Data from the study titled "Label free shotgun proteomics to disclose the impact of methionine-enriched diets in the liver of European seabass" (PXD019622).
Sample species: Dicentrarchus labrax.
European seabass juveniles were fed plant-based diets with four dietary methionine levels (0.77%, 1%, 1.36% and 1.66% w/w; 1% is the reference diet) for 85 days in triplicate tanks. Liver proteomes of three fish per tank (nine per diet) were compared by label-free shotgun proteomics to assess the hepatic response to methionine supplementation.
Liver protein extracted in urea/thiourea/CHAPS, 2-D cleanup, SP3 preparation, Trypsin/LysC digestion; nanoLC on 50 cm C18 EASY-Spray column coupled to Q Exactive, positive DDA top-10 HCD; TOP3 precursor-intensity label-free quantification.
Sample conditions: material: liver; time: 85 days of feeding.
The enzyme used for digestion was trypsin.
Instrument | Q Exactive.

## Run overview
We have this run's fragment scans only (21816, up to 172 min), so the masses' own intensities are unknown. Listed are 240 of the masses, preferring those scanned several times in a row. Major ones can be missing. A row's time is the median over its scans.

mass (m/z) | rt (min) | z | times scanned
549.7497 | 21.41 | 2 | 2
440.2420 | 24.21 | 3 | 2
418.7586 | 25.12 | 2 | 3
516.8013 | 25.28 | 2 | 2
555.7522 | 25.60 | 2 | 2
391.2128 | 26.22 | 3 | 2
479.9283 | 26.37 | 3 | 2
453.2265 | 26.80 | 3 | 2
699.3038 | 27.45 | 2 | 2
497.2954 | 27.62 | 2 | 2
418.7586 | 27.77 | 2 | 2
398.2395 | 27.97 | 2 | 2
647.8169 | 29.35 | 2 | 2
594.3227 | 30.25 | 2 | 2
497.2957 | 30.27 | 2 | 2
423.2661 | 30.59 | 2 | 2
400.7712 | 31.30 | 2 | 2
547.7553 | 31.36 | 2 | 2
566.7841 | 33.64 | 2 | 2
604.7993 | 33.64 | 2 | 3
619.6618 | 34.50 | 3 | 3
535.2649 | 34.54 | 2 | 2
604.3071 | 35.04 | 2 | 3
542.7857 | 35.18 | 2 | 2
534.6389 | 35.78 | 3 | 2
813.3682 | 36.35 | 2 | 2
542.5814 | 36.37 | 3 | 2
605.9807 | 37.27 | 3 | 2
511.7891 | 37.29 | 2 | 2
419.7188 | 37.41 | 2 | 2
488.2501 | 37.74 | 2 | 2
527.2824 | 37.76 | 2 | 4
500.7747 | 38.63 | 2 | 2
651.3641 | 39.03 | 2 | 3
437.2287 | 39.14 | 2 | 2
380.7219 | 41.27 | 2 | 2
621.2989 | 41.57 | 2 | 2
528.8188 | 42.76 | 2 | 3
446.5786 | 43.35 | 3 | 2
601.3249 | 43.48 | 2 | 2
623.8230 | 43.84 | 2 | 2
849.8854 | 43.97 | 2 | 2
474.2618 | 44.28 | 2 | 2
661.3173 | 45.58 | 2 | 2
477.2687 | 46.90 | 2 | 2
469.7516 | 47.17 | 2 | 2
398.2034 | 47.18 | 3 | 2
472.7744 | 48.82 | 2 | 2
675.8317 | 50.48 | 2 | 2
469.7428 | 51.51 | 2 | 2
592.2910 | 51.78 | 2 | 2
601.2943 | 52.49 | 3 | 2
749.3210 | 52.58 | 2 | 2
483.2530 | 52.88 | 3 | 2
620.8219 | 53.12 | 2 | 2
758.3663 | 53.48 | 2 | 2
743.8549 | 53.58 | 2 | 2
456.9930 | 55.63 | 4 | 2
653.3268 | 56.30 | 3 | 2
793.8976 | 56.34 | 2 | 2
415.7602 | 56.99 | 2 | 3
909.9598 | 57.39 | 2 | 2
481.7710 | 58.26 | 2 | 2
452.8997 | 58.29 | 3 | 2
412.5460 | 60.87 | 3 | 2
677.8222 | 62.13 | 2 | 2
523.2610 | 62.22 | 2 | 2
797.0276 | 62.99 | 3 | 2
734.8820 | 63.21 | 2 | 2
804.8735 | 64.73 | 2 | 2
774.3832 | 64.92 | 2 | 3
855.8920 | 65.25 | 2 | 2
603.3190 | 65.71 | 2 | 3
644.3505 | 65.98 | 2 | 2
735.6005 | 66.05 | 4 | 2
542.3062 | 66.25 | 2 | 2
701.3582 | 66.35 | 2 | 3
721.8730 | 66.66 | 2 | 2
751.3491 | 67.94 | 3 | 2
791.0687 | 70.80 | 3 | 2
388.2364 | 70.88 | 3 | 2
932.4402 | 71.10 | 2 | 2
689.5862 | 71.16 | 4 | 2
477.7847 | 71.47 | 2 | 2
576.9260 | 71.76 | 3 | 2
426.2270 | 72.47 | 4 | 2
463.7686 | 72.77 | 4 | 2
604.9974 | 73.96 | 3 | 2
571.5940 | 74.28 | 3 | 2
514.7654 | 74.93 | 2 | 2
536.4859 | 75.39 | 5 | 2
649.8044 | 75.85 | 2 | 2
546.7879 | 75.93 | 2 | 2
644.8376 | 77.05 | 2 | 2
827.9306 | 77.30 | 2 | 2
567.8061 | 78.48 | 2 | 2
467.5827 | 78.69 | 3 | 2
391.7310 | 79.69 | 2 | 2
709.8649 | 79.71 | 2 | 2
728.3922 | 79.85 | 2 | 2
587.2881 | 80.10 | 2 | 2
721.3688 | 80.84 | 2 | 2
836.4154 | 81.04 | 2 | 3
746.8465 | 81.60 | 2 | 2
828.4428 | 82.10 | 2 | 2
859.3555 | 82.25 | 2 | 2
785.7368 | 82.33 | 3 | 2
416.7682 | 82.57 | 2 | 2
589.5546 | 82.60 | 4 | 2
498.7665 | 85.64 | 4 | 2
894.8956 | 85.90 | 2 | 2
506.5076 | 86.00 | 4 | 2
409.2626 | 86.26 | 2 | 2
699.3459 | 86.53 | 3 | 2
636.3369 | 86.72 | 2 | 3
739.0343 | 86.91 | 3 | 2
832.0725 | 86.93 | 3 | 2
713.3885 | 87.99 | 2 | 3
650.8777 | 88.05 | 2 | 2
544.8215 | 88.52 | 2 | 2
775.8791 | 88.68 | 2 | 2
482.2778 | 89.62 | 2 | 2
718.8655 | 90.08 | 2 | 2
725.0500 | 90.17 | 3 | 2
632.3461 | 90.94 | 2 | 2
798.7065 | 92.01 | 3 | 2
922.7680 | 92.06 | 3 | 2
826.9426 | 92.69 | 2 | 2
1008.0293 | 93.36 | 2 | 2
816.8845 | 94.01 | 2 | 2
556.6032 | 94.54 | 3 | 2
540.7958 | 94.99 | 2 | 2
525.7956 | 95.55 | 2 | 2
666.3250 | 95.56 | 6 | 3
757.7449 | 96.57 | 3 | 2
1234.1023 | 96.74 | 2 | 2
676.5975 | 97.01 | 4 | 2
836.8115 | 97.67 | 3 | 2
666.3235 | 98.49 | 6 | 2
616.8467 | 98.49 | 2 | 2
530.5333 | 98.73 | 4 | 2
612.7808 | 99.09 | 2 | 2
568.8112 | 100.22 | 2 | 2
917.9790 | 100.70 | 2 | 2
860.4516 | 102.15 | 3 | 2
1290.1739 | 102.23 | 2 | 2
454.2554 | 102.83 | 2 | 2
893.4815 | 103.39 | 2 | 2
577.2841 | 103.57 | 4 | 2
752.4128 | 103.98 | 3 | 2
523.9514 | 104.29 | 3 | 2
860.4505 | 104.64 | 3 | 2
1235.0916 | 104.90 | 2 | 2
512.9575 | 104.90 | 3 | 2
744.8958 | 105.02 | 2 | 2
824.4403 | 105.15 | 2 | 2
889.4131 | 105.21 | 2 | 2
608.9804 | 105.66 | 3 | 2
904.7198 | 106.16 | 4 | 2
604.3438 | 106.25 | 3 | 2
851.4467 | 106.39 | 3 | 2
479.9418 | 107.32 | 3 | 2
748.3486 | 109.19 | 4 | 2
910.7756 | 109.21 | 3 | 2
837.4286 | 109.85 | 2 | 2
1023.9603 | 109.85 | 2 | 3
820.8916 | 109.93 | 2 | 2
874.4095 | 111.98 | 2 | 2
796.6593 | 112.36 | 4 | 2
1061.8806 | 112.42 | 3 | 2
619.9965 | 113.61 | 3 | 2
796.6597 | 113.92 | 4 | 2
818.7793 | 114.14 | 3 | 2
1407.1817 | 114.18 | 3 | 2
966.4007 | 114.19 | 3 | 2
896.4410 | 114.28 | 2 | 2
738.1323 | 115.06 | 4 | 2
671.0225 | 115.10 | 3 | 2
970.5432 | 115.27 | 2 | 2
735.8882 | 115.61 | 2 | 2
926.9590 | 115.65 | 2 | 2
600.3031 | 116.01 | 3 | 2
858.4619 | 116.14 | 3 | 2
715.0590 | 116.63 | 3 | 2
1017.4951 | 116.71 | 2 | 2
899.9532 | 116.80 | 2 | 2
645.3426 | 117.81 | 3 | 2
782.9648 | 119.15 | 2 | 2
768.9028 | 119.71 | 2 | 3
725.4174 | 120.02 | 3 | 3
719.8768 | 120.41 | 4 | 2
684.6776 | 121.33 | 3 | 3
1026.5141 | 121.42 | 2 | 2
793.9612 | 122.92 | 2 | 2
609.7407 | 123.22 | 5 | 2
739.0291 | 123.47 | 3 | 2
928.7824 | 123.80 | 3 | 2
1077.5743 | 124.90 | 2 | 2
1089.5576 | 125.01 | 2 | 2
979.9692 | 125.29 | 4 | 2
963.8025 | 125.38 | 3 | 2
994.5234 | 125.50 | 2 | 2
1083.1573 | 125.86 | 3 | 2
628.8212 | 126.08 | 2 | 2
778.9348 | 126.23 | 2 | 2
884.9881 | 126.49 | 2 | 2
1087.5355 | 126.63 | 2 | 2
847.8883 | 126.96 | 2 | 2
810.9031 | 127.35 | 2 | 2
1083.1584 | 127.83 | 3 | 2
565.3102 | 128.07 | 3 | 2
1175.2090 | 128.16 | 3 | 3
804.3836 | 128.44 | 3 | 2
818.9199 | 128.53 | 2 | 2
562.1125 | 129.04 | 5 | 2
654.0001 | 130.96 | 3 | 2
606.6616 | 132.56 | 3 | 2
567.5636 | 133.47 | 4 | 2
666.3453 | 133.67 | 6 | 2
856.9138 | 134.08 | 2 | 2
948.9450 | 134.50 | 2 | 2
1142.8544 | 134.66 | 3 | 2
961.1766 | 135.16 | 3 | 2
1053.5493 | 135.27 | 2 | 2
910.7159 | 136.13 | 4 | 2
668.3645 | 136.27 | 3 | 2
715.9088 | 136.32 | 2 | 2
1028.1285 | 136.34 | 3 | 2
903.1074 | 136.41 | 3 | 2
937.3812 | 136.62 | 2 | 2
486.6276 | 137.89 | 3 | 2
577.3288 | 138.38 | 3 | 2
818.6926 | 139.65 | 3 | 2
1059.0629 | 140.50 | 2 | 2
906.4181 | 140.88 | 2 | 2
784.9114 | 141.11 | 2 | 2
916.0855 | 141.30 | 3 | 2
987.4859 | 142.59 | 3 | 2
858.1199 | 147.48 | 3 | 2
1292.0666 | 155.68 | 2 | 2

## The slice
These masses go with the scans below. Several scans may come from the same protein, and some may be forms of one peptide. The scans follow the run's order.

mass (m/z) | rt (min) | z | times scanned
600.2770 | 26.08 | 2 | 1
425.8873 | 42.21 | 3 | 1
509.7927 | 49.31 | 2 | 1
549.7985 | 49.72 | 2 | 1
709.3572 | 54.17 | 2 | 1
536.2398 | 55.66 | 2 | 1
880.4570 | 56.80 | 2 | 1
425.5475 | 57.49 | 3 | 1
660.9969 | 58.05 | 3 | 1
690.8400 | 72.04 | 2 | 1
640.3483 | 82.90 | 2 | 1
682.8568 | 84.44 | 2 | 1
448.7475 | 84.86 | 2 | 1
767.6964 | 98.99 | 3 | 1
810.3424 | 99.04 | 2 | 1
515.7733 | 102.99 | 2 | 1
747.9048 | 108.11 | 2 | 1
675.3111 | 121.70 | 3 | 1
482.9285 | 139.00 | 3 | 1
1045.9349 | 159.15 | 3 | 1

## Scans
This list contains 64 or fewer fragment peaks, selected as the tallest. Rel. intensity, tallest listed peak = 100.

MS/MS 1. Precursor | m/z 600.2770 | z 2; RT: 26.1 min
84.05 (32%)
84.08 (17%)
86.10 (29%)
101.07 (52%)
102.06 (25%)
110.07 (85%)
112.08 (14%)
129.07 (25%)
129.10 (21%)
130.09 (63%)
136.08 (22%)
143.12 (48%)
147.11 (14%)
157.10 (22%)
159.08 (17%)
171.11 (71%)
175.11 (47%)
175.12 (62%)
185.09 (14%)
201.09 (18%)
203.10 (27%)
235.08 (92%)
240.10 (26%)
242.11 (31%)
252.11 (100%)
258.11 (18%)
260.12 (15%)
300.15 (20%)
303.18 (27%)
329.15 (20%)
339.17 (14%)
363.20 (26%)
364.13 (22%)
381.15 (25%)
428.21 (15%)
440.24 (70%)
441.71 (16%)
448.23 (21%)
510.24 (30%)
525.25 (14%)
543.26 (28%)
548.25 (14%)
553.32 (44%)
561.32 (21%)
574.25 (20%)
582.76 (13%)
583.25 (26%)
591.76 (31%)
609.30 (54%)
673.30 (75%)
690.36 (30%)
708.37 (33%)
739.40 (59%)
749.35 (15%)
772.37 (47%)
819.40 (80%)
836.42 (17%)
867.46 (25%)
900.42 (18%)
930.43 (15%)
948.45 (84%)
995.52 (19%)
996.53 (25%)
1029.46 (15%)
Identified fragments: [(175.12, "y1"), (448.23, "y4"), (561.32, "y5"), (690.36, "y6"), (819.40, "y7"), (948.45, "y8"), (543.26, "y9 2+"), (252.11, "b2"), (381.15, "b3"), (930.43, "y8-H2O"), (235.08, "b2-NH3"), (364.13, "b3-NH3"), (591.76, "p-NH3 2+"), (84.05, "imm(E-H2O)"), (86.10, "imm(L/I)"), (102.06, "imm(E)"), (110.07, "imm(H)")]
Rank 1: NHEEELAAMR, very strong
From: Keratin 15 (krt15, A0A8C4IKQ3) (or a close relative)
Another precursor seems to contribute: VAEQVYM(+15.99)STR, 2+, precursor 600.29. Ions: b2 171.11, b3 300.15, y3 363.20, b4 428.21, y4 510.24, y5 673.30, y6 772.37, y7 900.42, y8 1029.46

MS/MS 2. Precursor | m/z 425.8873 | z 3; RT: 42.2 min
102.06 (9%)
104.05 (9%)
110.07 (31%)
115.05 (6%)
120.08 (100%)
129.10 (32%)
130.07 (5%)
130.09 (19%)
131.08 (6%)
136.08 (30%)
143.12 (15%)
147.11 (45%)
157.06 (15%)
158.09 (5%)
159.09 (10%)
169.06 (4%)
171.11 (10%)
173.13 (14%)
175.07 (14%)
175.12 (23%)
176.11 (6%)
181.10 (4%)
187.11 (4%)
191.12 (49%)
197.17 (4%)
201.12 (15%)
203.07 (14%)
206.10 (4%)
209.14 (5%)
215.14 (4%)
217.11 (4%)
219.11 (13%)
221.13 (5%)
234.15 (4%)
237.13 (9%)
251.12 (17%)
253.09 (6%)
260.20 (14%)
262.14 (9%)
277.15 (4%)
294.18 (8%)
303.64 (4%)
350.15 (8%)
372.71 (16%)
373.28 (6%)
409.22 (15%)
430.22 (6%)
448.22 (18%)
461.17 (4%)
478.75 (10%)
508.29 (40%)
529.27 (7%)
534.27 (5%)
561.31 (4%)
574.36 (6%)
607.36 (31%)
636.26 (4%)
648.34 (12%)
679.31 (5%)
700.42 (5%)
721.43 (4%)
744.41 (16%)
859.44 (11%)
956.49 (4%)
Identified fragments: [(175.12, "y1"), (409.22, "y3"), (508.29, "y4"), (607.36, "y5"), (744.41, "y6"), (372.71, "y6 2+"), (859.44, "y7"), (430.22, "y7 2+"), (956.49, "y8"), (478.75, "y8 2+"), (529.27, "y9 2+"), (219.11, "b2"), (158.09, "y1-NH3"), (191.12, "a2"), (209.14, "internal-HV-CO"), (237.13, "internal-HV"), (253.09, "internal-DH"), (350.15, "internal-PDH"), (110.07, "imm(H)"), (120.08, "imm(F)"), (136.08, "imm(Y)")]
Rank 1: AFTPDHVVYAR, very strong
From: Caveolae associated protein 1 (LOC127373069, A0A8C4DUK3)

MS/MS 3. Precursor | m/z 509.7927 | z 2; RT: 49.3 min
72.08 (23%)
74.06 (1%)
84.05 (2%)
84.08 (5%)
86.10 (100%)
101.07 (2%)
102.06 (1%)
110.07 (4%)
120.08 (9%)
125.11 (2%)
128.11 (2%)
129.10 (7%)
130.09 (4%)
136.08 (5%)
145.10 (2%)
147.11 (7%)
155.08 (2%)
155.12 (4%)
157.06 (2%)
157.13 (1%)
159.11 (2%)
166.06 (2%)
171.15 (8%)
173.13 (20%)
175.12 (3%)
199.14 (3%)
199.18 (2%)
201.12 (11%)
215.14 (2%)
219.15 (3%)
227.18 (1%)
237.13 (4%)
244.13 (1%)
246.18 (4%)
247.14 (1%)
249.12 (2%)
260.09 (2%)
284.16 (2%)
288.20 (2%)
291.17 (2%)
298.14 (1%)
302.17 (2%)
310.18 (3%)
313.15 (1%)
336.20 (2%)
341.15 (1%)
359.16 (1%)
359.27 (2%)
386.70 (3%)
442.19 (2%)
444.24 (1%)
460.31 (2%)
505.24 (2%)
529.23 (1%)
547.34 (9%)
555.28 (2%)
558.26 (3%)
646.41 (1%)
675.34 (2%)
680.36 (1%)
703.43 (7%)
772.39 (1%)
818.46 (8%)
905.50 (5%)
Identified fragments: [(147.11, "y1"), (246.18, "y2"), (359.27, "y3"), (460.31, "y4"), (547.34, "y5"), (646.41, "y6"), (703.43, "y7"), (818.46, "y8"), (905.50, "y9"), (201.12, "b2"), (129.10, "y1-H2O"), (130.09, "y1-NH3"), (444.24, "y9-H2O 2+"), (298.14, "b3-H2O"), (173.13, "a2"), (215.14, "internal-TL"), (244.13, "internal-GVS"), (260.09, "internal-SDG"), (284.16, "internal-STL-H2O"), (302.17, "internal-STL"), (359.16, "internal-SDGV"), (72.08, "imm(V)"), (74.06, "imm(T)"), (84.08, "imm(K-NH3)"), (86.10, "imm(L/I)")]
Rank 1: LSDGVSTLVK, very strong
From: Myosin Ic, paralog b (LOC127361914, A0A8C4EQU7)

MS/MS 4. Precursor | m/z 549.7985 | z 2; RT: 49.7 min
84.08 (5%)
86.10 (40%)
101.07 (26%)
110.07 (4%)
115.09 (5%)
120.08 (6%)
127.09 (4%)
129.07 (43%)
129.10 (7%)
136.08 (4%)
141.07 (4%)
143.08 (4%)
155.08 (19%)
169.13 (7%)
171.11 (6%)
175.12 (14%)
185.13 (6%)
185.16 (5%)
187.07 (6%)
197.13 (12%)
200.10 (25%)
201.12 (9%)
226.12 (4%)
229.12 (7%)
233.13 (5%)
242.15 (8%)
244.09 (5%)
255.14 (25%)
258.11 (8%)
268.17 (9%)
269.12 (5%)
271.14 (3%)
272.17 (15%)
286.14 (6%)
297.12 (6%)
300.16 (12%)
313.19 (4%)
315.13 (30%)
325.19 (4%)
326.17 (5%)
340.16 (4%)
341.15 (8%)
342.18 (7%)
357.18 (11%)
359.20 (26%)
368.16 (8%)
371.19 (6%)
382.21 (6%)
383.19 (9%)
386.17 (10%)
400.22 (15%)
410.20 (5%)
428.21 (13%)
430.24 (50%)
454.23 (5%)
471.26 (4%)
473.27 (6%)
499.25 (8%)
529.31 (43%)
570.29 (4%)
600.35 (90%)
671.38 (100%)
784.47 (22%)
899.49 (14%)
Identified fragments: [(175.12, "y1"), (272.17, "y2"), (359.20, "y3"), (430.24, "y4"), (529.31, "y5"), (600.35, "y6"), (671.38, "y7"), (784.47, "y8"), (899.49, "y9"), (129.07, "b2"), (200.10, "b3"), (315.13, "b4"), (428.21, "b5"), (499.25, "b6"), (570.29, "b7"), (255.14, "y2-NH3"), (342.18, "y3-NH3"), (297.12, "b4-H2O"), (410.20, "b5-H2O"), (101.07, "a2"), (400.22, "a5"), (471.26, "a6"), (115.09, "internal-AA-CO"), (143.08, "internal-AA"), (171.11, "internal-AV"), (185.13, "internal-LA"), (187.07, "internal-AD"), (201.12, "internal-DL-CO"), (229.12, "internal-DL"), (242.15, "internal-AAV"), (258.11, "internal-AAD"), (300.16, "internal-ADL"), (313.19, "internal-AAVA"), (371.19, "internal-AADL"), (86.10, "imm(L/I)")]
Rank 1: GAADLAAVASPR, very strong
From: Retinol dehydrogenase 1 (rdh1, A0A8C4IL34)

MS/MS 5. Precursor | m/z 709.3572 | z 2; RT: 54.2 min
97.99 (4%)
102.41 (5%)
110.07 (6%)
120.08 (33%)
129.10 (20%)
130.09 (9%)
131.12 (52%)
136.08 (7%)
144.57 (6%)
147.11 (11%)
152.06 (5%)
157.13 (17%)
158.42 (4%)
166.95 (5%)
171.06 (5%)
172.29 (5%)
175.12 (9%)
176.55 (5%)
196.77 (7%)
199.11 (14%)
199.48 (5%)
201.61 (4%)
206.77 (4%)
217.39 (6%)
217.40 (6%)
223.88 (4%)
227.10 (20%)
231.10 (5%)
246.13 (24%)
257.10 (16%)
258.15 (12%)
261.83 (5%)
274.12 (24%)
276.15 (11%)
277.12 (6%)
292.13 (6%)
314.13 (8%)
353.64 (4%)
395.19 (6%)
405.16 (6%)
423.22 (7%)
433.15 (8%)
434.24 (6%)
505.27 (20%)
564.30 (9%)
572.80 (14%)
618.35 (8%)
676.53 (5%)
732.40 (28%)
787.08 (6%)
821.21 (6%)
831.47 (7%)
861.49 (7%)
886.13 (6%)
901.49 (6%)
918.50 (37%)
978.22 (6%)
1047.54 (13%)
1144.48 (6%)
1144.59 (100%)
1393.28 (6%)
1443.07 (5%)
Identified fragments: [(175.12, "y1"), (434.24, "y4"), (505.27, "y5"), (618.35, "y6"), (732.40, "y7"), (831.47, "y8"), (918.50, "y9"), (1047.54, "y10"), (1144.59, "y11"), (572.80, "y11 2+"), (274.12, "b2"), (246.13, "a2"), (199.11, "internal-PE-CO"), (227.10, "internal-PE"), (314.13, "internal-PES")]
Rank 1: LC(+57.02)PESVNIATSAR, very strong
From: RUN and FYVE domain-containing protein 1 (rufy1, A0A8C4HHS4)

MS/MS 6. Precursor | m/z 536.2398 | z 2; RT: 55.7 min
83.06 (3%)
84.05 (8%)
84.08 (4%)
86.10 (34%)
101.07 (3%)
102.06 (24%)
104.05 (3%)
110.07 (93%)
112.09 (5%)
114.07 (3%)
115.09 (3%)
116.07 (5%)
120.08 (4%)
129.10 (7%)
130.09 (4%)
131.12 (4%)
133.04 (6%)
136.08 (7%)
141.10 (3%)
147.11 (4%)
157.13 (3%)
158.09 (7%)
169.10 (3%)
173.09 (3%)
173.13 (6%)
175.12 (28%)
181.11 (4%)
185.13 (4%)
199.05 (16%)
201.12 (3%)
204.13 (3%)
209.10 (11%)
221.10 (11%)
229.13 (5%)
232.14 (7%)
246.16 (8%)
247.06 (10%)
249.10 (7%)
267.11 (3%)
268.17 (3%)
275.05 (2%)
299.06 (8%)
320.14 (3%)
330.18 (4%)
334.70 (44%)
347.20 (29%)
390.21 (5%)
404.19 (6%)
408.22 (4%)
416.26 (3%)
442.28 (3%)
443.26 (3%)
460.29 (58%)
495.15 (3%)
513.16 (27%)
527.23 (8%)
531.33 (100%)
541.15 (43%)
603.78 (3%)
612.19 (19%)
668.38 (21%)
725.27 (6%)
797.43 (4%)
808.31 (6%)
Identified fragments: [(175.12, "y1"), (246.16, "y2"), (347.20, "y3"), (460.29, "y4"), (531.33, "y5"), (668.38, "y6"), (334.70, "y6 2+"), (797.43, "y7"), (275.05, "b2"), (541.15, "b4"), (612.19, "b5"), (725.27, "b6"), (158.09, "y1-NH3"), (229.13, "y2-NH3"), (330.18, "y3-NH3"), (442.28, "y4-H2O"), (443.26, "y4-NH3"), (390.21, "y7-H2O 2+"), (808.31, "b7-H2O"), (247.06, "a2"), (513.16, "a4"), (527.23, "p-H2O 2+"), (157.13, "internal-AL-CO"), (173.09, "internal-TA"), (181.11, "internal-HA-CO"), (185.13, "internal-AL"), (209.10, "internal-HA"), (249.10, "internal-EH-H2O"), (267.11, "internal-EH"), (84.05, "imm(E-H2O)"), (86.10, "imm(L/I)"), (102.06, "imm(E)"), (104.05, "imm(M)"), (110.07, "imm(H)"), (112.09, "imm(R-NH3)")]
Rank 1: C(+39.99)MEHALTAR, moderate
From: Retinol dehydrogenase 1 (rdh1, A0A8C4IL34), if the peptide is right

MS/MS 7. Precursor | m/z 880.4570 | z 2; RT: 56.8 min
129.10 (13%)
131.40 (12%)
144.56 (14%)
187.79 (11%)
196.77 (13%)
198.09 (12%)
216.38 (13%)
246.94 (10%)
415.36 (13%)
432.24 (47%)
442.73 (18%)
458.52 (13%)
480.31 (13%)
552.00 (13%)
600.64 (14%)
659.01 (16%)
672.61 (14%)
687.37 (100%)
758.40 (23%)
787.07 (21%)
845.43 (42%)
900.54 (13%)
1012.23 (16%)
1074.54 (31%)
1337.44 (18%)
Identified fragments: [(432.24, "y4"), (687.37, "y7"), (758.40, "y8"), (845.43, "y9"), (1074.54, "y11"), (129.10, "y1-H2O")]
Rank 1: ILDSGSLTQSAPASPTSK, strong
From: Regulatory-associated protein of mTOR (rptor, A0A8C4F5N0)

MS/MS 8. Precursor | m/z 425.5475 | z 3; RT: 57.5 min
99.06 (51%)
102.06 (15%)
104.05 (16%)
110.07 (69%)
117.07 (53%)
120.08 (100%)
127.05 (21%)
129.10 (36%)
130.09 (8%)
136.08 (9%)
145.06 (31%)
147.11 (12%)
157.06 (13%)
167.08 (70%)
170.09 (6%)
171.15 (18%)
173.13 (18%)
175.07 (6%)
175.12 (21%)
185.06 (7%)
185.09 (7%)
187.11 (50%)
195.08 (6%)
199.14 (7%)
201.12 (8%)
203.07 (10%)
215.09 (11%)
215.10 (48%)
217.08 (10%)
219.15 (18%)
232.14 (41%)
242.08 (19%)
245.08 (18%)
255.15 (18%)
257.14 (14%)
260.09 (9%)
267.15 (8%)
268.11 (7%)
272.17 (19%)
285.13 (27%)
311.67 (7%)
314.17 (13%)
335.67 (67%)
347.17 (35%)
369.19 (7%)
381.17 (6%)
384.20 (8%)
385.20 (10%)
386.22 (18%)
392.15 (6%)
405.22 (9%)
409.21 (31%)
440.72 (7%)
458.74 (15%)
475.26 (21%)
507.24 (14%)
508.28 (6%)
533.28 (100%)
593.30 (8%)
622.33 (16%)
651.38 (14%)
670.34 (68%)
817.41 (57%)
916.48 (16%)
Identified fragments: [(175.12, "y1"), (272.17, "y2"), (386.22, "y3"), (533.28, "y4"), (267.15, "y4 2+"), (670.34, "y5"), (335.67, "y5 2+"), (817.41, "y6"), (409.21, "y6 2+"), (916.48, "y7"), (458.74, "y7 2+"), (508.28, "y8 2+"), (145.06, "b2"), (260.09, "b3"), (255.15, "y2-NH3"), (369.19, "y3-NH3"), (127.05, "b2-H2O"), (242.08, "b3-H2O"), (117.07, "a2"), (171.15, "internal-VV-CO"), (175.07, "internal-SD-CO"), (185.06, "internal-SD-H2O"), (187.11, "internal-DV-CO"), (199.14, "internal-VV"), (203.07, "internal-SD"), (215.10, "internal-DV"), (257.14, "internal-FH-CO"), (285.13, "internal-FH"), (314.17, "internal-DVV"), (384.20, "internal-VFH"), (110.07, "imm(H)"), (120.08, "imm(F)")]
Rank 1: GSDVVFHFNPR, very strong
From: Galectin (lgals3a, A0A8C4IQQ3)

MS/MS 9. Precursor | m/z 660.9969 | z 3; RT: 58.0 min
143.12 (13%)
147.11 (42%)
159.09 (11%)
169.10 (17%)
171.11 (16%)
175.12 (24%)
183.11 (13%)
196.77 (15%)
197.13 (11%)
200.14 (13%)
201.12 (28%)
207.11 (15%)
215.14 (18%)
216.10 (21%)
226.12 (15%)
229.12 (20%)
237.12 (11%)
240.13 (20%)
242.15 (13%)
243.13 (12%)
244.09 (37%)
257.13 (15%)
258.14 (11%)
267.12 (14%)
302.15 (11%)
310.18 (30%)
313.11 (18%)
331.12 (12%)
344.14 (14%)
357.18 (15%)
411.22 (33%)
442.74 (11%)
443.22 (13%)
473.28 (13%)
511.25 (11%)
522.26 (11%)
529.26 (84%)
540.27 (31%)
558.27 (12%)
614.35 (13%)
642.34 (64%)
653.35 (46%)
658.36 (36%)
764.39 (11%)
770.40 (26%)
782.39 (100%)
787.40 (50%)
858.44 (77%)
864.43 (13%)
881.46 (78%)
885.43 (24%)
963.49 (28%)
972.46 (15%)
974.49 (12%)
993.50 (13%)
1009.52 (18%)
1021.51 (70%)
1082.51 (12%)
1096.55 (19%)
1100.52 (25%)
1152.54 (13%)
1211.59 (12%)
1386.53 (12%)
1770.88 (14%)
Identified fragments: [(147.11, "y1"), (310.18, "y2"), (411.22, "y3"), (540.27, "y4"), (653.35, "y5"), (782.39, "y6"), (881.46, "y7"), (1009.52, "y8"), (1096.55, "y9"), (1211.59, "y10"), (258.14, "b2"), (529.26, "b5"), (642.34, "b6"), (770.40, "b7"), (885.43, "b8"), (443.22, "b8 2+"), (972.46, "b9"), (1100.52, "b10"), (522.26, "y4-H2O"), (764.39, "y6-H2O"), (864.43, "y7-NH3"), (240.13, "b2-H2O"), (511.25, "b5-H2O"), (1082.51, "b10-H2O"), (614.35, "a6"), (201.12, "internal-VE-CO"), (215.14, "internal-EL-CO"), (216.10, "internal-SQ"), (229.12, "internal-VE"), (242.15, "internal-LQ"), (243.13, "internal-EL"), (244.09, "internal-QD"), (313.11, "internal-QDS-H2O"), (331.12, "internal-QDS"), (357.18, "internal-LQD")]
Rank 1: KEEAALQDSQVELETYK, very strong
From: RUN and FYVE domain-containing protein 1 (rufy1, A0A8C4HHS4)
Another precursor seems to contribute: GLMYAEGQNLAR, 2+, precursor 661.83. Ions: b2 171.11, y1 175.12, b3 302.15, y4 473.28, y6 658.36, y7 787.40, y8 858.44, y9 1021.51, y10 1152.54

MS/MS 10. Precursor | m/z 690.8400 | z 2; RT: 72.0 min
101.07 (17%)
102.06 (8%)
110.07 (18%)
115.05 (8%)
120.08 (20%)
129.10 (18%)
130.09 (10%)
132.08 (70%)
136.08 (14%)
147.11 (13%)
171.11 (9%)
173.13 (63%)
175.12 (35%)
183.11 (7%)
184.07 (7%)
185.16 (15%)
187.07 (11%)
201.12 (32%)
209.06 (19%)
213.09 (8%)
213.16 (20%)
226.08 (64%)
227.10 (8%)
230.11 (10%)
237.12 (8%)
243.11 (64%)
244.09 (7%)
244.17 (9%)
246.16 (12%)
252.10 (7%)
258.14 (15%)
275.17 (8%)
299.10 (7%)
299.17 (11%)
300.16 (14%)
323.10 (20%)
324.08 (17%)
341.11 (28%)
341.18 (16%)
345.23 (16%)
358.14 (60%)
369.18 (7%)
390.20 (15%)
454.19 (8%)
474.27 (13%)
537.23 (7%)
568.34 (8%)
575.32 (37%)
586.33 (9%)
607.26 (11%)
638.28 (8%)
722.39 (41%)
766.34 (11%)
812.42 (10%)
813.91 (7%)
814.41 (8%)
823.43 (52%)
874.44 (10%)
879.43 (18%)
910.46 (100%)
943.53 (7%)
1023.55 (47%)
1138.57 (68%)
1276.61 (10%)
Identified fragments: [(175.12, "y1"), (246.16, "y2"), (345.23, "y3"), (474.27, "y4"), (575.32, "y5"), (722.39, "y6"), (823.43, "y7"), (910.46, "y8"), (1023.55, "y9"), (1138.57, "y10"), (243.11, "b2"), (358.14, "b3"), (226.08, "b2-NH3"), (341.11, "b3-NH3"), (454.19, "b4-NH3"), (171.11, "internal-VA"), (173.13, "internal-LS-CO"), (183.11, "internal-LS-H2O"), (201.12, "internal-LS"), (244.09, "internal-QD"), (300.16, "internal-EVA"), (101.07, "imm(Q)"), (102.06, "imm(E)"), (120.08, "imm(F)")]
Rank 1: NQDLSTFTEVAR, very strong
From: Plakophilin-3 (A0A8C4FFY5)

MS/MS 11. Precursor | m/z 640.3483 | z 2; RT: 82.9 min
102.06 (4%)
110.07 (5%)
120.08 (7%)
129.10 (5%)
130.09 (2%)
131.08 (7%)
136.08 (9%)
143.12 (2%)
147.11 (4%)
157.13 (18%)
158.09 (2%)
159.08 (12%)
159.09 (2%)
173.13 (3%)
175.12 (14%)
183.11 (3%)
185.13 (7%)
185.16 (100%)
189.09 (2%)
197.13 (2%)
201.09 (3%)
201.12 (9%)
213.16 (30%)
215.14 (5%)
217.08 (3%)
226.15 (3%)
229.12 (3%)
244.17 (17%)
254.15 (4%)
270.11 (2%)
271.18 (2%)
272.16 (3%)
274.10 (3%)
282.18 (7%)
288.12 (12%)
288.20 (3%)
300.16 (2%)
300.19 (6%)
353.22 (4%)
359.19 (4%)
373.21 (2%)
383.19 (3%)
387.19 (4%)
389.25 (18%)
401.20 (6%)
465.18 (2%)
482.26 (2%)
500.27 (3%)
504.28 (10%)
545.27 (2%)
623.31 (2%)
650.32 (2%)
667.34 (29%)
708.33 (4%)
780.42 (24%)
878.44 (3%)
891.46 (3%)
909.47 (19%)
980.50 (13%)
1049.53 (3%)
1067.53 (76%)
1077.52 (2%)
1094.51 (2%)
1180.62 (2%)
Identified fragments: [(175.12, "y1"), (288.20, "y2"), (389.25, "y3"), (504.28, "y4"), (667.34, "y5"), (780.42, "y6"), (909.47, "y7"), (980.50, "y8"), (1067.53, "y9"), (1180.62, "y10"), (213.16, "b2"), (300.19, "b3"), (500.27, "b5"), (158.09, "y1-NH3"), (271.18, "y2-NH3"), (650.32, "y5-NH3"), (1049.53, "y9-H2O"), (282.18, "b3-H2O"), (353.22, "b4-H2O"), (482.26, "b5-H2O"), (185.16, "a2"), (131.08, "internal-SA-CO"), (159.08, "internal-SA"), (173.13, "internal-IS-CO"), (183.11, "internal-IS-H2O"), (189.09, "internal-DT-CO"), (197.13, "internal-TI-H2O"), (201.09, "internal-AE"), (201.12, "internal-IS"), (215.14, "internal-TI"), (217.08, "internal-DT"), (254.15, "internal-ISA-H2O"), (270.11, "internal-SAE-H2O"), (272.16, "internal-ISA"), (288.12, "internal-SAE"), (401.20, "internal-ISAE"), (102.06, "imm(E)"), (136.08, "imm(Y)")]
Rank 1: VISAEIYDTIR, very strong
From: PYD and CARD domain containing (pycard, A0A8P4KMA8)

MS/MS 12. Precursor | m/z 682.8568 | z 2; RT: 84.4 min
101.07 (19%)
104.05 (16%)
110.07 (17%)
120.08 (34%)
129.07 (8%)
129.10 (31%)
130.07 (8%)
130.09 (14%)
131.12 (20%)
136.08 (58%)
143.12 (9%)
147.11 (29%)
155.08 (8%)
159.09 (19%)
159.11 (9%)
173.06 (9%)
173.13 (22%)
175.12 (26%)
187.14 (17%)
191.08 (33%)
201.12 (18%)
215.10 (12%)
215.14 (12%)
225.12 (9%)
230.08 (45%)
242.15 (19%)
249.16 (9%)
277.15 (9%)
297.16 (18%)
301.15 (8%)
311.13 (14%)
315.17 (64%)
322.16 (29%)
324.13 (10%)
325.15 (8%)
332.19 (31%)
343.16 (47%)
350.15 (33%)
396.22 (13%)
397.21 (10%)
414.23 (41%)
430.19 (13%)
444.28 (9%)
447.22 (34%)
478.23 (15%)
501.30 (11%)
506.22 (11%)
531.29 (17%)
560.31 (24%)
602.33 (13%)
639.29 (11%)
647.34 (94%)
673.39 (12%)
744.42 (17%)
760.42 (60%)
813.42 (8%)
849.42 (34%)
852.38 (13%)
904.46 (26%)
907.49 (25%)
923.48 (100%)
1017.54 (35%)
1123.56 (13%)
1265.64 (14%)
Identified fragments: [(147.11, "y1"), (332.19, "y3"), (447.22, "y4"), (560.31, "y5"), (647.34, "y6"), (760.42, "y7"), (923.48, "y8"), (1265.64, "y12"), (215.10, "b2"), (129.10, "y1-H2O"), (130.09, "y1-NH3"), (201.12, "y2-NH3"), (315.17, "y3-NH3"), (430.19, "y4-NH3"), (311.13, "b4-H2O"), (230.08, "internal-N(+0.98)GG"), (343.16, "internal-IDN"), (136.08, "imm(Y)")]
Rank 1: VN(+0.98)GGIYLSIDNAK, very strong
From: Keratin 15 (krt15, A0A8C4IKQ3) (or a close relative)

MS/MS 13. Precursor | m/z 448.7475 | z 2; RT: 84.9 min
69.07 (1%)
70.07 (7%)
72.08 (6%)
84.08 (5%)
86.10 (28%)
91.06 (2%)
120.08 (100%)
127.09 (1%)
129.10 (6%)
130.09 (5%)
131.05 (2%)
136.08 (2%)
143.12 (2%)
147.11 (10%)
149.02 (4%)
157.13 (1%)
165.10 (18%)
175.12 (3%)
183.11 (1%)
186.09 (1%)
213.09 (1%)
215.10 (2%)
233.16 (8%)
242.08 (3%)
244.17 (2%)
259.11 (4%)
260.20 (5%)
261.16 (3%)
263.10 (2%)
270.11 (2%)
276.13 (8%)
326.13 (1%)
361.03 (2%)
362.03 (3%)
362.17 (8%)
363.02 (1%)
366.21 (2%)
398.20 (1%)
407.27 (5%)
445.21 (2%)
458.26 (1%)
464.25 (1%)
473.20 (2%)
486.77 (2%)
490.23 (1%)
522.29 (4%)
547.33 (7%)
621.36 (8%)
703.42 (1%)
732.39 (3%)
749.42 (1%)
Identified fragments: [(147.11, "y1"), (260.20, "y2"), (407.27, "y3"), (522.29, "y4"), (621.36, "y5"), (749.42, "y6"), (276.13, "b2"), (490.23, "b4"), (129.10, "y1-H2O"), (130.09, "y1-NH3"), (732.39, "y6-NH3"), (366.21, "y6-H2O 2+"), (259.11, "b2-NH3"), (473.20, "b4-NH3"), (215.10, "internal-VD"), (233.16, "internal-FI-CO"), (261.16, "internal-FI"), (263.10, "internal-DF"), (362.17, "internal-VDF"), (72.08, "imm(V)"), (84.08, "imm(K-NH3)"), (86.10, "imm(L/I)"), (120.08, "imm(F)")]
Rank 1: FQVDFIK, very strong
From: Galectin (lgals3a, A0A8C4IQQ3)

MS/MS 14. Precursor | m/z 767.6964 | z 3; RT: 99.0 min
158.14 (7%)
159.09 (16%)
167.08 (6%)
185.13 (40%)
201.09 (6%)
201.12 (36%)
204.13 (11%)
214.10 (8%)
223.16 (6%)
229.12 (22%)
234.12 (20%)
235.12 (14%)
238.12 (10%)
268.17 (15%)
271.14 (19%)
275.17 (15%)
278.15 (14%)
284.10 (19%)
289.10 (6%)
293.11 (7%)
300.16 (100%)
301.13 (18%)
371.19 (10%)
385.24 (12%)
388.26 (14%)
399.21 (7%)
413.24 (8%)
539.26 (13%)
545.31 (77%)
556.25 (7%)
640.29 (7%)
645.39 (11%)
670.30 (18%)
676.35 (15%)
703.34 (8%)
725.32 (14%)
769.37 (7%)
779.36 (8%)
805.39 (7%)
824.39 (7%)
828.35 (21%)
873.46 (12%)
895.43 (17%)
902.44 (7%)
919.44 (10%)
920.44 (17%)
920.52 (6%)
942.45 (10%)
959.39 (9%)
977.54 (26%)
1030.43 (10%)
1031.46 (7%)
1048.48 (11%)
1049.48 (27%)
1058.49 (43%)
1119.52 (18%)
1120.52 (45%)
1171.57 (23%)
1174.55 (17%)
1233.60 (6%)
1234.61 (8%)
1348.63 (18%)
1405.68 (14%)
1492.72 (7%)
Identified fragments: [(539.26, "y4"), (725.32, "y6"), (824.39, "y7"), (895.43, "y8"), (1058.49, "y9"), (1171.57, "y10"), (1405.68, "y12"), (703.34, "y12 2+"), (1492.72, "y13"), (942.45, "y16 2+"), (271.14, "b3")]
Rank 1: GVNFYEVSPHIYAVADNSYR, strong
From: Myosin Ic, paralog b (LOC127361914, A0A8C4EQU7)

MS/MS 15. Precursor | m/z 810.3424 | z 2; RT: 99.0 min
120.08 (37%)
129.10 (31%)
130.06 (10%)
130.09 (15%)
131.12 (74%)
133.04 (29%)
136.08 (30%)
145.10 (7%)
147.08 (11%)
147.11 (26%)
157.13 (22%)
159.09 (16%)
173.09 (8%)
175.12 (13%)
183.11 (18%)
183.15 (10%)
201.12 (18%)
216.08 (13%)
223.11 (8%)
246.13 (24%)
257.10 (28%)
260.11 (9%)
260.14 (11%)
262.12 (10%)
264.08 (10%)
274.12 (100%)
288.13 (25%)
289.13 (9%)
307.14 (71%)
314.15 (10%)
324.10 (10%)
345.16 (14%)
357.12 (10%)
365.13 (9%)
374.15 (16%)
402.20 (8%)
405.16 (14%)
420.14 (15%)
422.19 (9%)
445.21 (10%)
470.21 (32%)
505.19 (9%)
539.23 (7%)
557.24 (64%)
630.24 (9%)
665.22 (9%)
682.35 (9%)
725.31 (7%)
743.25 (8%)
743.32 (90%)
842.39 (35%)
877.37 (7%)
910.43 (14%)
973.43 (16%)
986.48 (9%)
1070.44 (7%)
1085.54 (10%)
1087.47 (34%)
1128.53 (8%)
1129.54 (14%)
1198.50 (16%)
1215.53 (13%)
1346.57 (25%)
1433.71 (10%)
Identified fragments: [(147.11, "y1"), (307.14, "y2"), (470.21, "y3"), (557.24, "y4"), (743.32, "y5"), (842.39, "y6"), (973.43, "y7"), (1087.47, "y8"), (1215.53, "y9"), (1346.57, "y10"), (274.12, "b2"), (405.16, "b3"), (877.37, "b7"), (129.10, "y1-H2O"), (130.09, "y1-NH3"), (289.13, "y2-H2O"), (539.23, "y4-H2O"), (725.31, "y5-H2O"), (1070.44, "y8-NH3"), (1198.50, "y9-NH3"), (630.24, "b5-NH3"), (246.13, "a2"), (260.11, "internal-MQ"), (324.10, "internal-YC(+57.02)"), (345.16, "internal-NMV"), (374.15, "internal-MQN"), (420.14, "internal-C(+57.02)MQ"), (505.19, "internal-MQNM"), (133.04, "imm(C(cam))"), (136.08, "imm(Y)"), (159.09, "imm(W)")]
Rank 1: LC(+57.02)MQNMVWSYC(+57.02)K, very strong
From: Myosin Ic, paralog b (LOC127361914, A0A8C4EQU7)

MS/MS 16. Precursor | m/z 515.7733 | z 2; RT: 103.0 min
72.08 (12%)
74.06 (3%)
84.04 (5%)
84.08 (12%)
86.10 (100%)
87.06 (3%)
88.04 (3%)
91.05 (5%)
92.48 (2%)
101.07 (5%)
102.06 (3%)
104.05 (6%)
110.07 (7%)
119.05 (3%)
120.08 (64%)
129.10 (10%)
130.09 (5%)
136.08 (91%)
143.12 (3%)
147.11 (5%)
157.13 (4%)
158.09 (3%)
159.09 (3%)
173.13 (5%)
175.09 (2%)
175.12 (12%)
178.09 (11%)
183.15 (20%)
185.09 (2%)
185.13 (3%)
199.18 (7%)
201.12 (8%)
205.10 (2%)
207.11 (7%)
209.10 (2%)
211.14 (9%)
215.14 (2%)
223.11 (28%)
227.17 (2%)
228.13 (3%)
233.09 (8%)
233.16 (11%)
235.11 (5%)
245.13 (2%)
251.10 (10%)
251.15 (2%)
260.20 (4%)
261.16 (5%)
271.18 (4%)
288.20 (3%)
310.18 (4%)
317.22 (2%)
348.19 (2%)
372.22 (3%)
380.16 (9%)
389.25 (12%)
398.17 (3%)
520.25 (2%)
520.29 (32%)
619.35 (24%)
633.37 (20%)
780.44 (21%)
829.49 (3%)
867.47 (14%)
Identified fragments: [(175.12, "y1"), (288.20, "y2"), (389.25, "y3"), (520.29, "y4"), (633.37, "y5"), (780.44, "y6"), (867.47, "y7"), (251.10, "b2"), (398.17, "b3"), (158.09, "y1-NH3"), (271.18, "y2-NH3"), (372.22, "y3-NH3"), (233.09, "b2-H2O"), (380.16, "b3-H2O"), (223.11, "a2"), (207.11, "internal-SF-CO"), (215.14, "internal-TL"), (233.16, "internal-FL-CO"), (235.11, "internal-SF"), (245.13, "internal-LM"), (261.16, "internal-FL"), (348.19, "internal-SFL"), (74.06, "imm(T)"), (86.10, "imm(L/I)"), (104.05, "imm(M)"), (120.08, "imm(F)"), (136.08, "imm(Y)")]
Rank 1: YSFLMTLR, very strong
From: Myosin Ic, paralog b (LOC127361914, A0A8C4EQU7)

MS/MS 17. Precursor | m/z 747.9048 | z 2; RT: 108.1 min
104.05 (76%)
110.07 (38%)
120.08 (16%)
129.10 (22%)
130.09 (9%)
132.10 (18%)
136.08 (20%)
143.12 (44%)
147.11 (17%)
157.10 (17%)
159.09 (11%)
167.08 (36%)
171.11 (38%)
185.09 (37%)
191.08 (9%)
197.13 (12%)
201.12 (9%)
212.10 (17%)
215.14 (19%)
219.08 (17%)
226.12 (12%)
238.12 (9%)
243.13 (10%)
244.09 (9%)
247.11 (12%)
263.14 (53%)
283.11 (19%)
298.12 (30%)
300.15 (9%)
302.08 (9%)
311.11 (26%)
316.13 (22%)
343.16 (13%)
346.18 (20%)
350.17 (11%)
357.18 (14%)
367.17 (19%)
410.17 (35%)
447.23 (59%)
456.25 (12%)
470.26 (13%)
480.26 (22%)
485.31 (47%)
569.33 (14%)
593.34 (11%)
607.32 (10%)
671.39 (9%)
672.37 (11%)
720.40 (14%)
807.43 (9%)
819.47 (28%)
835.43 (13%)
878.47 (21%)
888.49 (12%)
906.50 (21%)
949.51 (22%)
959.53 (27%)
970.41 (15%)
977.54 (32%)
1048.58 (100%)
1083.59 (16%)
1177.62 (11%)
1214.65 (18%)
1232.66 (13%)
Identified fragments: [(132.10, "y1"), (263.14, "y2"), (350.17, "y3"), (447.23, "y4"), (171.11, "b2"), (343.16, "b4"), (456.25, "b5"), (569.33, "b6"), (819.47, "b8"), (906.50, "b9"), (977.54, "b10"), (1048.58, "b11"), (1232.66, "b13"), (888.49, "b9-H2O"), (959.53, "b10-H2O"), (1214.65, "b13-H2O"), (143.12, "a2"), (157.10, "internal-PS-CO"), (167.08, "internal-PS-H2O"), (185.09, "internal-PS"), (191.08, "internal-SM-CO"), (219.08, "internal-SM"), (244.09, "internal-AGD"), (298.12, "internal-PSM-H2O"), (316.13, "internal-PSM"), (357.18, "internal-AGDL"), (367.17, "internal-HSAA"), (104.05, "imm(M)"), (110.07, "imm(H)")]
Rank 1: VAGDLILHSAAPSMI, very strong
From: Galectin (lgals3a, A0A8C4IQQ3)

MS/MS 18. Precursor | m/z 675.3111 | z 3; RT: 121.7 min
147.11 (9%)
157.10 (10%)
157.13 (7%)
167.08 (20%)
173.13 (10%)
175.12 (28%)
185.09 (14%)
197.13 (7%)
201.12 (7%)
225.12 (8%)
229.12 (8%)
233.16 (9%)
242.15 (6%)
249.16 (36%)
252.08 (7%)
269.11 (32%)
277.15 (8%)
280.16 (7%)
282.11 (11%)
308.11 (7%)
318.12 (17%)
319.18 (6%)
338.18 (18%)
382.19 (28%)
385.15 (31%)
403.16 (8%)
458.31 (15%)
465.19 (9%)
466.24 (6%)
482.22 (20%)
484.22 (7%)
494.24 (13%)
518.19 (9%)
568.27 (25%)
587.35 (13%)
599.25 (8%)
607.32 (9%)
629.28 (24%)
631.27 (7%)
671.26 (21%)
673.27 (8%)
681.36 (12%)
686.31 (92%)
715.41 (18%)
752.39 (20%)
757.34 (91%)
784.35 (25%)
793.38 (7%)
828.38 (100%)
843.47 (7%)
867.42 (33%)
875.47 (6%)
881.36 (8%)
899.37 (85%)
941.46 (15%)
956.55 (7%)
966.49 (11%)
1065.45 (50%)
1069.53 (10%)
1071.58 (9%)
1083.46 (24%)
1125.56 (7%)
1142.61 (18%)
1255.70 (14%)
Identified fragments: [(175.12, "y1"), (482.22, "y3"), (629.28, "y4"), (686.31, "y5"), (757.34, "y6"), (828.38, "y7"), (941.46, "y8"), (1125.56, "y10"), (269.11, "b2"), (382.19, "b3"), (671.26, "b5"), (784.35, "b6"), (899.37, "b7"), (1083.46, "b9"), (318.12, "y2-NH3"), (465.19, "y3-NH3"), (881.36, "b7-H2O"), (1065.45, "b9-H2O"), (157.10, "internal-PS-CO"), (167.08, "internal-PS-H2O"), (173.13, "internal-SI-CO"), (185.09, "internal-PS"), (201.12, "internal-SI"), (229.12, "internal-LD"), (308.11, "internal-FC(+57.02)"), (385.15, "internal-IC(+57.02)E-H2O"), (403.16, "internal-IC(+57.02)E"), (518.19, "internal-C(+57.02)ELD")]
Rank 1: MHIC(+57.02)ELDPSIAAGFFC(+57.02)R, very strong
From: Cysteine protease (A0A8P4KLA3)

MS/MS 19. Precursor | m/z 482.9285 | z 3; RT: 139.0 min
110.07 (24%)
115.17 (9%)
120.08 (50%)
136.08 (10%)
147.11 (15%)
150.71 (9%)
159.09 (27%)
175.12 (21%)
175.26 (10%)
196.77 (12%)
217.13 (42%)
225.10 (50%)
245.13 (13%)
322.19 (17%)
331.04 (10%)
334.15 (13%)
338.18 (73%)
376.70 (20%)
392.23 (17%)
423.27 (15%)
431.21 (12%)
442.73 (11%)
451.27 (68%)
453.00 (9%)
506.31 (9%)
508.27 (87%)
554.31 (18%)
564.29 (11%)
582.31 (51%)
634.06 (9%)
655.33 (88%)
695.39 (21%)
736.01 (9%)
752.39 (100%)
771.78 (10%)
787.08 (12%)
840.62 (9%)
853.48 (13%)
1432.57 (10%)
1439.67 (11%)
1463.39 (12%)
Identified fragments: [(175.12, "y1"), (322.19, "y2"), (508.27, "y3"), (655.33, "y4"), (752.39, "y5"), (376.70, "y5 2+"), (225.10, "b2"), (338.18, "b3"), (451.27, "b4"), (582.31, "b5"), (695.39, "b6"), (217.13, "b4-H2O 2+"), (564.29, "b5-H2O"), (423.27, "a4"), (554.31, "a5"), (245.13, "internal-PF"), (334.15, "internal-FW"), (431.21, "internal-PFW"), (110.07, "imm(H)"), (120.08, "imm(F)"), (159.09, "imm(W)")]
Rank 1: SHLLMLPFWFR, very strong
From: Acyltransferase (mogat3a, A0A8P4KJZ7)

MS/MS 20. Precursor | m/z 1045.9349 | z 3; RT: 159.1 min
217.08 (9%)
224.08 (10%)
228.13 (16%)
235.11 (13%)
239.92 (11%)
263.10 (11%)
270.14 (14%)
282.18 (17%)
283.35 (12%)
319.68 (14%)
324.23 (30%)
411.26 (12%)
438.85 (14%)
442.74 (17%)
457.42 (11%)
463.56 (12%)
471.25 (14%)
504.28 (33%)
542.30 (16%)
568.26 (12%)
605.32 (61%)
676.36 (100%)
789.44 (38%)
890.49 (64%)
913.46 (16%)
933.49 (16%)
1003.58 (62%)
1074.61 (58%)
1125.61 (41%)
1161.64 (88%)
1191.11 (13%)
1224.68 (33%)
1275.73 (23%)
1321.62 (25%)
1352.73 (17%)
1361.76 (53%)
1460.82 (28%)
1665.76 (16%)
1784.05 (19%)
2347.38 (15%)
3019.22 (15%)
Identified fragments: [(504.28, "y4"), (605.32, "y5"), (676.36, "y6"), (789.44, "y7"), (890.49, "y8"), (1003.58, "y9"), (1074.61, "y10"), (1161.64, "y11"), (1361.76, "y13"), (1460.82, "y14"), (1784.05, "y17"), (228.13, "b3"), (542.30, "b6"), (913.46, "b9"), (1125.61, "b11"), (1224.68, "b12"), (1352.73, "b13"), (324.23, "internal-PLL")]
Rank 1: GGISNILEELVVQPLLVSISALTLATETVR, very strong
From: T-complex protein 1 subunit delta (cct4, A0A8C4GZ95)

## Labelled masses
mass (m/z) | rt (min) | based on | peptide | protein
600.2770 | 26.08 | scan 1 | NHEEELAAMR | krt15 (or a close relative)
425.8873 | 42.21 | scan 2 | AFTPDHVVYAR | Caveolae associated protein 1 (A0A8C4DUK3)
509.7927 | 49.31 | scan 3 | LSDGVSTLVK | Myosin Ic, paralog b (A0A8C4EQU7)
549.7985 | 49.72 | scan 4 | GAADLAAVASPR | rdh1
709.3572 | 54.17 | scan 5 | LC(+57.02)PESVNIATSAR | rufy1
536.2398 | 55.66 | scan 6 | C(+39.99)MEHALTAR (uncertain) | rdh1, if the peptide is right
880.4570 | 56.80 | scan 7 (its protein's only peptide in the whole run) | ILDSGSLTQSAPASPTSK | rptor (rests on one peptide)
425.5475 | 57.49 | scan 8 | GSDVVFHFNPR | lgals3a
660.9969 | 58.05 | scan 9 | KEEAALQDSQVELETYK | rufy1
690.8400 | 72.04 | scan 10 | NQDLSTFTEVAR | Plakophilin-3 (A0A8C4FFY5)
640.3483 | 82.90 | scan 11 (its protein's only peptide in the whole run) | VISAEIYDTIR | pycard (rests on one peptide)
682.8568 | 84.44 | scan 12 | VN(+0.98)GGIYLSIDNAK | krt15 (or a close relative)
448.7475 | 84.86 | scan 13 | FQVDFIK | lgals3a
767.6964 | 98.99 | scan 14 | GVNFYEVSPHIYAVADNSYR | Myosin Ic, paralog b (A0A8C4EQU7)
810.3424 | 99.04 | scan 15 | LC(+57.02)MQNMVWSYC(+57.02)K | Myosin Ic, paralog b (A0A8C4EQU7)
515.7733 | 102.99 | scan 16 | YSFLMTLR | Myosin Ic, paralog b (A0A8C4EQU7)
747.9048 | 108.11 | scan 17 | VAGDLILHSAAPSMI | lgals3a
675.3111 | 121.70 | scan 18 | MHIC(+57.02)ELDPSIAAGFFC(+57.02)R | Cysteine protease (A0A8P4KLA3)
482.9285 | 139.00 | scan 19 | SHLLMLPFWFR | mogat3a
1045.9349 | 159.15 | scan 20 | GGISNILEELVVQPLLVSISALTLATETVR | cct4

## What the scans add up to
- Scans 1 and 12: 2 peptides of Keratin 15 (krt15, A0A8C4IKQ3). These scans cover residues 173-185 and 243-252 of its 445 residues.
- Scans 3, 14, 15 and 16: 4 peptides of Myosin Ic, paralog b (LOC127361914, A0A8C4EQU7). These scans cover residues 113-132, 693-702, 817-824 and 853-864 of its 1066 residues.
- Scans 5 and 9: 2 peptides of RUN and FYVE domain-containing protein 1 (rufy1, A0A8C4HHS4). These scans cover residues 194-206 and 385-401 of its 719 residues.
- Scans 8, 13 and 17: 3 peptides of Galectin (lgals3a, A0A8C4IQQ3). These scans cover residues 279-296 and 367-381 of its 381 residues.